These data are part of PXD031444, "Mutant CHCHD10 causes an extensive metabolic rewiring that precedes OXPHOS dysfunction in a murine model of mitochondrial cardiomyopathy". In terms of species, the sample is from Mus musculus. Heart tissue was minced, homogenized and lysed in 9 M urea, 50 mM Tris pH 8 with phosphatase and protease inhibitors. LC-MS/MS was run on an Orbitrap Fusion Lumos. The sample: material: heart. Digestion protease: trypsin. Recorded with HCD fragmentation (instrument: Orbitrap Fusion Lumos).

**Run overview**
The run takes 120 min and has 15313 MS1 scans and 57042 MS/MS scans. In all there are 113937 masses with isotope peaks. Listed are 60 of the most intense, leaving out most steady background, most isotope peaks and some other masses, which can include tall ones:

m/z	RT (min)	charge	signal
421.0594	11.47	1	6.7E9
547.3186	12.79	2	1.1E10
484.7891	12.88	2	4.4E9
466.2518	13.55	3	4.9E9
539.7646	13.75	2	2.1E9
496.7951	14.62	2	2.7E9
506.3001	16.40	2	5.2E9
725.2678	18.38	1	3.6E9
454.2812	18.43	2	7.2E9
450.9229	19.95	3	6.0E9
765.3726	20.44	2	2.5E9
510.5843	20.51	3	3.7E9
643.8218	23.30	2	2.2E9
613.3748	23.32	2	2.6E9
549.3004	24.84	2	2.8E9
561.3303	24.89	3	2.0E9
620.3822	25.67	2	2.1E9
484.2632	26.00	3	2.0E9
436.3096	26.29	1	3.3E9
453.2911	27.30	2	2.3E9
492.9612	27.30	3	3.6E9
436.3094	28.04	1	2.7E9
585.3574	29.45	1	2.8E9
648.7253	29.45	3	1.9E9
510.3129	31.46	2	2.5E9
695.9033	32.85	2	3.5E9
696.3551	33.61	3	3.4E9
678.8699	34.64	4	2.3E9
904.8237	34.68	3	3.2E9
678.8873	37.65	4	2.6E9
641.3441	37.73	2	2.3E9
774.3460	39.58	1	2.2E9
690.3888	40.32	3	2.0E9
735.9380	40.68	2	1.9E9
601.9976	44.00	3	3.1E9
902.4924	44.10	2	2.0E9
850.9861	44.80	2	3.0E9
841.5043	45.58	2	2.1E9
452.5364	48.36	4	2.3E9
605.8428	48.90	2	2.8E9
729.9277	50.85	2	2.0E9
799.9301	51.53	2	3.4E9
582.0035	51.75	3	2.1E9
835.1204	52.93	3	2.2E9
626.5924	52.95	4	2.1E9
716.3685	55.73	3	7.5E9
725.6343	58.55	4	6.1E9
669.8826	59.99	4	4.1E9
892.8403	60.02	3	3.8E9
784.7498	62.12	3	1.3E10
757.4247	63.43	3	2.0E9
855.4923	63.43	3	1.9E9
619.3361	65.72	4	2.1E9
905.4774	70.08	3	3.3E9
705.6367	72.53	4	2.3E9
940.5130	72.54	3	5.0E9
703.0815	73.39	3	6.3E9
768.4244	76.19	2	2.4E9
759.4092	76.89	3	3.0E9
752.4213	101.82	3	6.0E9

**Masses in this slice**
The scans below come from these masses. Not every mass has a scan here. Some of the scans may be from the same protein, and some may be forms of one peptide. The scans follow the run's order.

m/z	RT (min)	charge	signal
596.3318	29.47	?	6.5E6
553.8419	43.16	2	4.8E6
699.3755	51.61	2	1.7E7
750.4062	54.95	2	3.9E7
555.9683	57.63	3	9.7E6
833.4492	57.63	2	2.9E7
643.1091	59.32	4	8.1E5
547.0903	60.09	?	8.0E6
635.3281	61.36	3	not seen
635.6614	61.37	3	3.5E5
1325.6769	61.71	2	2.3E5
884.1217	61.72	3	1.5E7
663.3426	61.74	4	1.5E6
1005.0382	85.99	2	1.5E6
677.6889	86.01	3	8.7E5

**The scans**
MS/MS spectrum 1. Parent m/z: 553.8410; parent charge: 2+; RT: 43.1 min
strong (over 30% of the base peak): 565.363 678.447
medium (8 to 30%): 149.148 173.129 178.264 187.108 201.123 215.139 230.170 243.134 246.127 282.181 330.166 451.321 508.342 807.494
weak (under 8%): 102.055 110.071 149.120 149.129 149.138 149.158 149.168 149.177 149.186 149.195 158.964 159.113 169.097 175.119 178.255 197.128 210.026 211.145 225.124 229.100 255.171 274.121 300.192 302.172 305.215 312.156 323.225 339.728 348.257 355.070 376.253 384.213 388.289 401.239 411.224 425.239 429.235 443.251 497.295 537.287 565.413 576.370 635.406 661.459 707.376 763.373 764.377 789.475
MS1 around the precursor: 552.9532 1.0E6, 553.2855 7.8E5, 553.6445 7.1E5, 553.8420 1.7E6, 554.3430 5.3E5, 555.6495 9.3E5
Suggested sequence: VSLELGGK[TMTpro]
P(correct): 99%
From: Mitochondrial 10-formyltetrahydrofolate dehydrogenase (Aldh1l2, Q8K009) (or a close relative)
Marked peaks: 451.32 -> y(1), 508.34 -> y(2), 565.36 -> y(3), 678.45 -> y(4), 339.73 -> y(4) 2+, 807.49 -> y(5), 187.11 -> b(2), 300.19 -> b(3), 429.24 -> b(4), 789.48 -> y(5)-H2O, 169.10 -> b(2)-H2O, 282.18 -> b(3)-H2O, 411.22 -> b(4)-H2O, 159.11 -> a(2), 401.24 -> a(4), 173.13 -> internal SL-CO, 201.12 -> internal SL, 215.14 -> internal LE-CO, 225.12 -> internal LE-H2O, 243.13 -> internal LE, 312.16 -> internal SLE-H2O, 330.17 -> internal SLE, 443.25 -> internal SLEL, 102.06 -> imm. E, 305.22 -> intact tag

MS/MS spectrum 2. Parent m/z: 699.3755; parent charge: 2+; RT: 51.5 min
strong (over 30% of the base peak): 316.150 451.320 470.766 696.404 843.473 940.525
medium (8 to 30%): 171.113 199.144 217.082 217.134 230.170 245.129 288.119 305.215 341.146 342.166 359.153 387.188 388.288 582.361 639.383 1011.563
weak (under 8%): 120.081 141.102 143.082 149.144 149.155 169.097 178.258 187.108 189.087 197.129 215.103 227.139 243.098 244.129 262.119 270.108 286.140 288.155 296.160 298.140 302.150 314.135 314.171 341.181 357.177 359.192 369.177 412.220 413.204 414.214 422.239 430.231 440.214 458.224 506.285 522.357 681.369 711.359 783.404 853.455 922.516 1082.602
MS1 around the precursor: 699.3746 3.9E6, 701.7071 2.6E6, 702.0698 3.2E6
Suggested sequence: TDVAAPFGGMK[TMTpro]
P(correct): 99%
From: Mitochondrial 10-formyltetrahydrofolate dehydrogenase (Aldh1l2, Q8K009)
Marked peaks: 451.32 -> y(1), 582.36 -> y(2), 639.38 -> y(3), 696.40 -> y(4), 843.47 -> y(5), 422.24 -> y(5) 2+, 940.53 -> y(6), 470.77 -> y(6) 2+, 1011.56 -> y(7), 506.29 -> y(7) 2+, 1082.60 -> y(8), 217.08 -> b(2), 316.15 -> b(3), 387.19 -> b(4), 458.22 -> b(5), 298.14 -> b(3)-H2O, 369.18 -> b(4)-H2O, 440.21 -> b(5)-H2O, 189.09 -> a(2), 288.16 -> a(3), 359.19 -> a(4), 430.23 -> a(5), 141.10 -> internal AP-CO, 143.08 -> internal AA, 169.10 -> internal AP, 171.11 -> internal VA, 187.11 -> internal DV-CO, 215.10 -> internal DV, 217.13 -> internal PF-CO, 245.13 -> internal PF, 262.12 -> internal FGG, 286.14 -> internal DVA, 302.15 -> internal PFG, 357.18 -> internal DVAA, 120.08 -> imm. F, 305.22 -> intact tag

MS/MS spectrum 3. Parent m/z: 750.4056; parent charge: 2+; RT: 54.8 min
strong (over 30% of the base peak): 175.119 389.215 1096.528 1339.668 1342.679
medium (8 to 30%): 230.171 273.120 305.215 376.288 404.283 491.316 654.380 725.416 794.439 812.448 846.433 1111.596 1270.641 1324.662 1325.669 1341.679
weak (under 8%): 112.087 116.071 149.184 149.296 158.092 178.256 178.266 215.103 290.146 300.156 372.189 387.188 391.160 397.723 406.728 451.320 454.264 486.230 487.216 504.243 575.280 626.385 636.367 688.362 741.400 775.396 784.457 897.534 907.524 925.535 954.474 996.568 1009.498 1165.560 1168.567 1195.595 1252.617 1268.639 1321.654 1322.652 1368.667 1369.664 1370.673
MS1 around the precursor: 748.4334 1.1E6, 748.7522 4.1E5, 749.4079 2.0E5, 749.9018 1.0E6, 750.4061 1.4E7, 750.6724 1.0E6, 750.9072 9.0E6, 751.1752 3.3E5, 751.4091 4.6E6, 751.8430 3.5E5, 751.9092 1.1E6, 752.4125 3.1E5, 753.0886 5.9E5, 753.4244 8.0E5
Suggested sequence: [TMTpro]-VSYASLADVDR
P(correct): 99%
From: Mitochondrial 10-formyltetrahydrofolate dehydrogenase (Aldh1l2, Q8K009)
Marked peaks: 175.12 -> y(1), 290.15 -> y(2), 389.22 -> y(3), 504.24 -> y(4), 575.28 -> y(5), 688.36 -> y(6), 775.40 -> y(7), 846.43 -> y(8), 1009.50 -> y(9), 1096.53 -> y(10), 404.28 -> b(1), 491.32 -> b(2), 654.38 -> b(3), 725.42 -> b(4), 812.45 -> b(5), 925.54 -> b(6), 996.57 -> b(7), 1111.60 -> b(8), 158.09 -> y(1)-NH3, 273.12 -> y(2)-NH3, 372.19 -> y(3)-NH3, 486.23 -> y(4)-H2O, 487.22 -> y(4)-NH3, 636.37 -> b(3)-H2O, 794.44 -> b(5)-H2O, 907.52 -> b(6)-H2O, 376.29 -> a(1), 626.39 -> a(3), 784.46 -> a(5), 897.53 -> a(6), 741.40 -> precursor-H2O 2+, 215.10 -> internal DV, 300.16 -> internal LAD, 387.19 -> internal SLAD, 112.09 -> imm. R-NH3, 305.22 -> intact tag

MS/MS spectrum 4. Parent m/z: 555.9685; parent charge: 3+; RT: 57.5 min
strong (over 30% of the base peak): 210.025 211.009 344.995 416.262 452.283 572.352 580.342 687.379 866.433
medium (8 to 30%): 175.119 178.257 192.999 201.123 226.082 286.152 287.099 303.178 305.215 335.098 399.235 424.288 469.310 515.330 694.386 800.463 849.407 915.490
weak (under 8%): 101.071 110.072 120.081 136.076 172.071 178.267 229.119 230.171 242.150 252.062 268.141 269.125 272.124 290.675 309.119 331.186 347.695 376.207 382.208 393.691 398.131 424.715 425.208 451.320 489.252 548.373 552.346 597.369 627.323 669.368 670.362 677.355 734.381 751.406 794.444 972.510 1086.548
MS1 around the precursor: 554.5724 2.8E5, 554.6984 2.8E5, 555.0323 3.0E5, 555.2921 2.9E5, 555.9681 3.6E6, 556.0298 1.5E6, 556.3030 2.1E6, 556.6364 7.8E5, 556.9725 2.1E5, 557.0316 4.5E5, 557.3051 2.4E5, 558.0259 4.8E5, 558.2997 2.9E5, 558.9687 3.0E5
Suggested sequence: [TMTpro]-FQNGDIDGVLQR
P(correct): 99%
From: Mitochondrial 10-formyltetrahydrofolate dehydrogenase (Aldh1l2, Q8K009)
Marked peaks: 175.12 -> y(1), 303.18 -> y(2), 416.26 -> y(3), 515.33 -> y(4), 572.35 -> y(5), 687.38 -> y(6), 800.46 -> y(7), 915.49 -> y(8), 972.51 -> y(9), 1086.55 -> y(10), 452.28 -> b(1), 580.34 -> b(2), 694.39 -> b(3), 751.41 -> b(4), 866.43 -> b(5), 286.15 -> y(2)-NH3, 399.24 -> y(3)-NH3, 669.37 -> y(6)-H2O, 677.36 -> b(3)-NH3, 734.38 -> b(4)-NH3, 849.41 -> b(5)-NH3, 424.29 -> a(1), 552.35 -> a(2), 172.07 -> internal NG, 201.12 -> internal DI-CO, 229.12 -> internal DI, 242.15 -> internal LQ, 272.12 -> internal DGV, 287.10 -> internal NGD, 101.07 -> imm. Q, 120.08 -> imm. F, 305.22 -> intact tag

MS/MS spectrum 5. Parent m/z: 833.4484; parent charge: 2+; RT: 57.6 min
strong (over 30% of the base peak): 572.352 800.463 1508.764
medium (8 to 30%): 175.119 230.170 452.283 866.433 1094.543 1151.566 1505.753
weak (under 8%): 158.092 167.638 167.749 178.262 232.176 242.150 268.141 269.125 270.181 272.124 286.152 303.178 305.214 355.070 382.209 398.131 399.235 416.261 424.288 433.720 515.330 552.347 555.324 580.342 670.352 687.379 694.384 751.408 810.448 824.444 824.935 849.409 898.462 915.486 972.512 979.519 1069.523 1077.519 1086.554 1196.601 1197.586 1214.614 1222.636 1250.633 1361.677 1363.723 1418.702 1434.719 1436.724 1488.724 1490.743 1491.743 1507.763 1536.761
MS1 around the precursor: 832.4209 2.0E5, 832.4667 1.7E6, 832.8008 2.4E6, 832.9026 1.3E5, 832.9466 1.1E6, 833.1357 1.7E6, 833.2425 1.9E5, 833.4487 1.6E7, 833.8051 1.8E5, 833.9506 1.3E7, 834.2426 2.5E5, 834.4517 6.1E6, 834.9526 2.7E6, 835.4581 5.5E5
Same neutral mass as scan 4, in a different charge state and at about the same time. Recurring here: that scan's y(3), y(4), y(5), y(6), y(7), y(8), y(9) and y(10).
Suggested sequence: [TMTpro]-FQNGDIDGVLQR
P(correct): 99%
From: Mitochondrial 10-formyltetrahydrofolate dehydrogenase (Aldh1l2, Q8K009)
Marked peaks: 175.12 -> y(1), 303.18 -> y(2), 416.26 -> y(3), 515.33 -> y(4), 572.35 -> y(5), 687.38 -> y(6), 800.46 -> y(7), 915.49 -> y(8), 972.51 -> y(9), 1086.55 -> y(10), 1214.61 -> y(11), 452.28 -> b(1), 580.34 -> b(2), 694.38 -> b(3), 751.41 -> b(4), 866.43 -> b(5), 979.52 -> b(6), 1094.54 -> b(7), 1151.57 -> b(8), 1250.63 -> b(9), 1363.72 -> b(10), 158.09 -> y(1)-NH3, 286.15 -> y(2)-NH3, 399.24 -> y(3)-NH3, 555.32 -> y(5)-NH3, 670.35 -> y(6)-NH3, 898.46 -> y(8)-NH3, 1069.52 -> y(10)-NH3, 1196.60 -> y(11)-H2O, 1197.59 -> y(11)-NH3, 849.41 -> b(5)-NH3, 1077.52 -> b(7)-NH3, 424.29 -> a(1), 552.35 -> a(2), 1222.64 -> a(9), 824.44 -> precursor-H2O 2+, 824.94 -> precursor-NH3 2+, 242.15 -> internal LQ, 270.18 -> internal GVL, 272.12 -> internal DGV, 305.21 -> intact tag

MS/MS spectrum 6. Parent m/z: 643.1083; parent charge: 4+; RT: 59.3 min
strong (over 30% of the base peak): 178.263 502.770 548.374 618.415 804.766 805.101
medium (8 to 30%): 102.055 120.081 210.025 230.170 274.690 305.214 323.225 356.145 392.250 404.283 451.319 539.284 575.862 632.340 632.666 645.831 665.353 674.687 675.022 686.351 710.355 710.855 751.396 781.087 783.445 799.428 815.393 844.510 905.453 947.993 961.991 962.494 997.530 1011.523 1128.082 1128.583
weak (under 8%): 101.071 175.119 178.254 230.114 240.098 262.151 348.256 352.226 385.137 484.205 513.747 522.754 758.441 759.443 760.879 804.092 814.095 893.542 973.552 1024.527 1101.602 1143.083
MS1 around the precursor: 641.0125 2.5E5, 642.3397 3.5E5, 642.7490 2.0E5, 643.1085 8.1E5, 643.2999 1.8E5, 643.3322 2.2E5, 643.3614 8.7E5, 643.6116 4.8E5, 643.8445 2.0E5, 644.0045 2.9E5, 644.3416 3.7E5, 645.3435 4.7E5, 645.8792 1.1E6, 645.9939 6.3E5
Suggested sequence: unknown

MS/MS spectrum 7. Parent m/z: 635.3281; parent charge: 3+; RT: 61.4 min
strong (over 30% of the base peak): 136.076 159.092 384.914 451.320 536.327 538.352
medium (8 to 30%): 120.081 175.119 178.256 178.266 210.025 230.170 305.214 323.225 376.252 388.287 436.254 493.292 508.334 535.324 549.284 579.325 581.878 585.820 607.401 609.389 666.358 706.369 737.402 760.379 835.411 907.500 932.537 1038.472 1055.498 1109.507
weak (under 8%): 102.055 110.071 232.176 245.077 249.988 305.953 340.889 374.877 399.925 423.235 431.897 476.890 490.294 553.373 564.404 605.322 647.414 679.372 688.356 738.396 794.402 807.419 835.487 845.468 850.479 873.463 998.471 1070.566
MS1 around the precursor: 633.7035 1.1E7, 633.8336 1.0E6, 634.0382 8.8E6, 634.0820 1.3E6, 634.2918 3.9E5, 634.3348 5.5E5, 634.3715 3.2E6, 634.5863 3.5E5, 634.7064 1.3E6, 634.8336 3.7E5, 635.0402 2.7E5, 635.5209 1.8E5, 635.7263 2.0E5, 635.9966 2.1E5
Suggested sequence: [TMTpro]-ANNTEYGLASGVFTR
P(correct): 90%
From: Mitochondrial 10-formyltetrahydrofolate dehydrogenase (Aldh1l2, Q8K009)
Marked peaks: 175.12 -> y(1), 423.24 -> y(3), 579.33 -> y(5), 666.36 -> y(6), 737.40 -> y(7), 850.48 -> y(8), 907.50 -> y(9), 1070.57 -> y(10), 376.25 -> b(1), 490.29 -> b(2), 688.36 -> b(4)-NH3, 102.06 -> imm. E, 120.08 -> imm. F, 136.08 -> imm. Y, 305.21 -> intact tag

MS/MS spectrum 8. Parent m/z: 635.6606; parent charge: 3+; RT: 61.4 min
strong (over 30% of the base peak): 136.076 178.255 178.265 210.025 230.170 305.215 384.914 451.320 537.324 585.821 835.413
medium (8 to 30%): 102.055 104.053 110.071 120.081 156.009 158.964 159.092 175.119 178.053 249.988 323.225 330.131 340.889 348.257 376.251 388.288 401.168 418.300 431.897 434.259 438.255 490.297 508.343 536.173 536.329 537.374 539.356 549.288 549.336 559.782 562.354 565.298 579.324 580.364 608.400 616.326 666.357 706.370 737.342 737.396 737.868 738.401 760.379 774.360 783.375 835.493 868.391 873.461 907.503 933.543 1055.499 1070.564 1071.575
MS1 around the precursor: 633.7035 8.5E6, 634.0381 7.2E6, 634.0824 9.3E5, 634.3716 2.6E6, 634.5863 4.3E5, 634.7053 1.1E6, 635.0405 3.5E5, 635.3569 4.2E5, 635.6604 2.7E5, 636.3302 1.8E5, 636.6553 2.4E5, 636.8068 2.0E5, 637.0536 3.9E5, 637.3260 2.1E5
Against scan 7, this peptide measures about 1.00 Da heavier. The peaks in common include that scan's b(1), b(2), y(1), y(5), y(6), y(7), y(9) and y(10).
Suggested sequence: [TMTpro]-ANN[Deamidated]TEYGLASGVFTR
P(correct): 95%
From: Mitochondrial 10-formyltetrahydrofolate dehydrogenase (Aldh1l2, Q8K009)
Marked peaks: 175.12 -> y(1), 579.32 -> y(5), 666.36 -> y(6), 737.40 -> y(7), 907.50 -> y(9), 1070.56 -> y(10), 376.25 -> b(1), 490.30 -> b(2), 706.37 -> b(4), 835.41 -> b(5), 1055.50 -> b(7), 348.26 -> a(1), 102.06 -> imm. E, 120.08 -> imm. F, 136.08 -> imm. Y, 305.22 -> intact tag, 1071.58 -> y(10) iso1

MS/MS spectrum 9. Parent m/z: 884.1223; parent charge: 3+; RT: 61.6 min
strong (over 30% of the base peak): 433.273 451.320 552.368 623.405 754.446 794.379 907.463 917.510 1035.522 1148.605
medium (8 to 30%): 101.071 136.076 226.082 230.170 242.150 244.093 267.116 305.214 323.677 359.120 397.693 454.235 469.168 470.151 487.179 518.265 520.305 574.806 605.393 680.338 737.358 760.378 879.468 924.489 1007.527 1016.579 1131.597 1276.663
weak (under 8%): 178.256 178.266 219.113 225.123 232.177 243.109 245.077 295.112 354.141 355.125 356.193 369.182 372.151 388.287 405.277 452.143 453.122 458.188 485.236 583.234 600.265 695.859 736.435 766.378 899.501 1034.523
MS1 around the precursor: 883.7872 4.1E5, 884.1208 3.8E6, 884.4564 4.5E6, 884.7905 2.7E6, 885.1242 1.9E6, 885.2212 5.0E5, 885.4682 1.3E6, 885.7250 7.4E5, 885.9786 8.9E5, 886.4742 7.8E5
Suggested sequence: [TMTpro]-QSC[Carbamidomethyl]GGLQLQNEDVYMATK[TMTpro]
P(correct): 99%
From: Mitochondrial 10-formyltetrahydrofolate dehydrogenase (Aldh1l2, Q8K009)
Marked peaks: 451.32 -> y(1), 552.37 -> y(2), 623.41 -> y(3), 754.45 -> y(4), 917.51 -> y(5), 1016.58 -> y(6), 1131.60 -> y(7), 433.27 -> b(1), 520.31 -> b(2), 680.34 -> b(3), 737.36 -> b(4), 794.38 -> b(5), 907.46 -> b(6), 1035.52 -> b(7), 1148.61 -> b(8), 1276.66 -> b(9), 605.39 -> y(3)-H2O, 736.44 -> y(4)-H2O, 899.50 -> y(5)-H2O, 405.28 -> a(1), 879.47 -> a(6), 1007.53 -> a(7), 226.08 -> internal NE-H2O, 242.15 -> internal LQ, 243.11 -> internal QN, 244.09 -> internal NE, 245.08 -> internal ED, 267.12 -> internal YM-CO, 295.11 -> internal YM, 354.14 -> internal QNE-H2O, 356.19 -> internal LQN, 359.12 -> internal NED, 372.15 -> internal QNE, 458.19 -> internal NEDV, 485.24 -> internal LQNE, 487.18 -> internal QNED, 101.07 -> imm. Q, 136.08 -> imm. Y, 305.21 -> intact tag

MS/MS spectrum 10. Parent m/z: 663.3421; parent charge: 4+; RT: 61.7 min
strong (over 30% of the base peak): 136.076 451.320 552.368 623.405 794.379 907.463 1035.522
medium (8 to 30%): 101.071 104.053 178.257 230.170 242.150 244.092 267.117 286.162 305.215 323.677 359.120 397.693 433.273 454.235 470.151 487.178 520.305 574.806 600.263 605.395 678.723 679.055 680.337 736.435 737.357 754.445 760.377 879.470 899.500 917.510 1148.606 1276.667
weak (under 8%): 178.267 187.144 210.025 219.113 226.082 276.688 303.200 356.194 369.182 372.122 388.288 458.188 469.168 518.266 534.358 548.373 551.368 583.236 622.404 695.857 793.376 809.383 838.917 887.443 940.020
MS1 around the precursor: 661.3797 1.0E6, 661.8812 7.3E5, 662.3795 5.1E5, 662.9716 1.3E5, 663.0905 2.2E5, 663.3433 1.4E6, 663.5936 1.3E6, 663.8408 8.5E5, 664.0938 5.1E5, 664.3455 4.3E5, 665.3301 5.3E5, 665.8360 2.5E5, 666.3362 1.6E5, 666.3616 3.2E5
The same neutral mass as scan 9, at another charge and at about the same time. The peaks in common include that scan's b(7), b(8), b(9), y(1), y(2), y(3), y(4) and y(5).
Suggested sequence: [TMTpro]-QSC[Carbamidomethyl]GGLQLQNEDVYMATK[TMTpro]
P(correct): 99%
From: Mitochondrial 10-formyltetrahydrofolate dehydrogenase (Aldh1l2, Q8K009)
Marked peaks: 451.32 -> y(1), 552.37 -> y(2), 276.69 -> y(2) 2+, 623.41 -> y(3), 754.45 -> y(4), 917.51 -> y(5), 433.27 -> b(1), 520.31 -> b(2), 680.34 -> b(3), 737.36 -> b(4), 794.38 -> b(5), 907.46 -> b(6), 1035.52 -> b(7), 1148.61 -> b(8), 1276.67 -> b(9), 534.36 -> y(2)-H2O, 605.40 -> y(3)-H2O, 303.20 -> y(3)-H2O 2+, 736.44 -> y(4)-H2O, 899.50 -> y(5)-H2O, 879.47 -> a(6), 226.08 -> internal NE-H2O, 242.15 -> internal LQ, 244.09 -> internal NE, 356.19 -> internal LQN, 359.12 -> internal NED, 458.19 -> internal NEDV, 487.18 -> internal QNED, 101.07 -> imm. Q, 104.05 -> imm. M, 136.08 -> imm. Y, 305.22 -> intact tag

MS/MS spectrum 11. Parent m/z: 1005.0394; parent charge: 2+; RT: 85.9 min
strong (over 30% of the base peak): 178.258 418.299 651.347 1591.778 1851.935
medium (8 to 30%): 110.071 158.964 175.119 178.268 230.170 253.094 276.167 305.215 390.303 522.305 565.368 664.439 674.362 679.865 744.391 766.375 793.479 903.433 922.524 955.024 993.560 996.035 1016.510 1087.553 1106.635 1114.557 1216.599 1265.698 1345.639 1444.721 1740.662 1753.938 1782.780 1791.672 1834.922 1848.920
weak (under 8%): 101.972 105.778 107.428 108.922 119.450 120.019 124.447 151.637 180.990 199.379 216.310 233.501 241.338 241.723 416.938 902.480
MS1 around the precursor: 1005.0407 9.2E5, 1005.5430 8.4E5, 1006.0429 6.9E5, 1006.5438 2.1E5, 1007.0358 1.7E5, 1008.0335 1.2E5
Suggested sequence: [TMTpro]-LFVEEAIHDEFVTR
P(correct): 99%
From: Mitochondrial 10-formyltetrahydrofolate dehydrogenase (Aldh1l2, Q8K009)
Marked peaks: 175.12 -> y(1), 276.17 -> y(2), 522.31 -> y(4), 651.35 -> y(5), 766.38 -> y(6), 903.43 -> y(7), 1016.51 -> y(8), 1087.55 -> y(9), 1216.60 -> y(10), 1345.64 -> y(11), 1444.72 -> y(12), 1591.78 -> y(13), 418.30 -> b(1), 565.37 -> b(2), 664.44 -> b(3), 793.48 -> b(4), 922.52 -> b(5), 993.56 -> b(6), 1106.64 -> b(7), 679.87 -> b(9) 2+, 744.39 -> b(10) 2+, 390.30 -> a(1), 996.04 -> precursor-H2O 2+, 253.09 -> internal HD, 110.07 -> imm. H, 305.22 -> intact tag

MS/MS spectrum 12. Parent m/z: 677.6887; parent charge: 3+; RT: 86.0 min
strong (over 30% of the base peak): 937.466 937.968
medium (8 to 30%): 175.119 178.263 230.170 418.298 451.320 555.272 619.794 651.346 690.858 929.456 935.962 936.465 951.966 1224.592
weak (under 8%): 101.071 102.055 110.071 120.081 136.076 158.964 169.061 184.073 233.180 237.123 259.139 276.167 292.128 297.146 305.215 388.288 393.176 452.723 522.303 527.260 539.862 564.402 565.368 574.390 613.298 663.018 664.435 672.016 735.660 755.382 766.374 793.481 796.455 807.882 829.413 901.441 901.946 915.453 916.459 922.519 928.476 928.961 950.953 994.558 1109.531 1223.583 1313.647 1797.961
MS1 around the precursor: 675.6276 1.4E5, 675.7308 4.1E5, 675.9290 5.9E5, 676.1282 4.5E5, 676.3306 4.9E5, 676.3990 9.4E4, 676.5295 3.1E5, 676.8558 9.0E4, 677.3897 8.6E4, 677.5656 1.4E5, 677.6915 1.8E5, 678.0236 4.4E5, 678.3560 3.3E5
Relative to scan 11, the neutral mass is about 21.98 Da heavier. Recurring here: that scan's b(2), b(3), b(4), b(5), y(1), y(2), y(4) and y(5). Shifted by that mass, divided by the ion's charge: scan 11's b(9) 2+ to 690.86, b(10) 2+ to 755.38, y(9) to 1109.53.
Suggested sequence: [TMTpro]-LFVEEAIHDEFVTR, carrying a sodium ion in place of a proton (+21.982 Da) at an undetermined site
P(correct): 90%
From: Mitochondrial 10-formyltetrahydrofolate dehydrogenase (Aldh1l2, Q8K009)
Marked peaks: 175.12 -> y(1), 276.17 -> y(2), 522.30 -> y(4), 651.35 -> y(5), 1109.53 -> y(9), 555.27 -> y(9) 2+, 619.79 -> y(10) 2+, 418.30 -> b(1), 565.37 -> b(2), 664.44 -> b(3), 793.48 -> b(4), 922.52 -> b(5), 690.86 -> b(9) 2+, 755.38 -> b(10) 2+, 259.14 -> y(2)-NH3, 672.02 -> precursor-NH3 3+, 102.06 -> imm. E, 110.07 -> imm. H, 120.08 -> imm. F, 305.22 -> intact tag

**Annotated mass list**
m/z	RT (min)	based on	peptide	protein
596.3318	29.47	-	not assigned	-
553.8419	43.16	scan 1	VSLELGGK[TMTpro]	Aldh1l2 (or a close relative)
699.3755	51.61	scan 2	TDVAAPFGGMK[TMTpro]	Aldh1l2
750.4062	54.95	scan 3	[TMTpro]-VSYASLADVDR	Aldh1l2
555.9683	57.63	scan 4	[TMTpro]-FQNGDIDGVLQR	Aldh1l2
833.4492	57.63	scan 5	[TMTpro]-FQNGDIDGVLQR	Aldh1l2
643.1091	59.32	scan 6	not assigned	-
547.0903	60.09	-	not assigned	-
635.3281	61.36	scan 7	[TMTpro]-ANNTEYGLASGVFTR	Aldh1l2
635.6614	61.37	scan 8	[TMTpro]-ANN[Deamidated]TEYGLASGVFTR	Aldh1l2
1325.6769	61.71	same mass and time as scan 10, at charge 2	[TMTpro]-QSC[Carbamidomethyl]GGLQLQNEDVYMATK[TMTpro]	Aldh1l2
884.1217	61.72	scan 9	[TMTpro]-QSC[Carbamidomethyl]GGLQLQNEDVYMATK[TMTpro]	Aldh1l2
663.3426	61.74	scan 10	[TMTpro]-QSC[Carbamidomethyl]GGLQLQNEDVYMATK[TMTpro]	Aldh1l2
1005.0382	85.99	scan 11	[TMTpro]-LFVEEAIHDEFVTR	Aldh1l2
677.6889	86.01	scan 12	[TMTpro]-LFVEEAIHDEFVTR, carrying a sodium ion in place of a proton (+21.982 Da) at an undetermined site	Aldh1l2

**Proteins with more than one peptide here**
- Scans 1, 2, 3, 4, 5, 7, 8, 9, 10, 11 and 12: 7 peptides of Mitochondrial 10-formyltetrahydrofolate dehydrogenase (Aldh1l2, Q8K009). These scans cover residues 387-404, 474-484, 691-698, 734-747, 836-862 and 887-897 of its 923 residues. 1 of the peptides could also come from a close relative.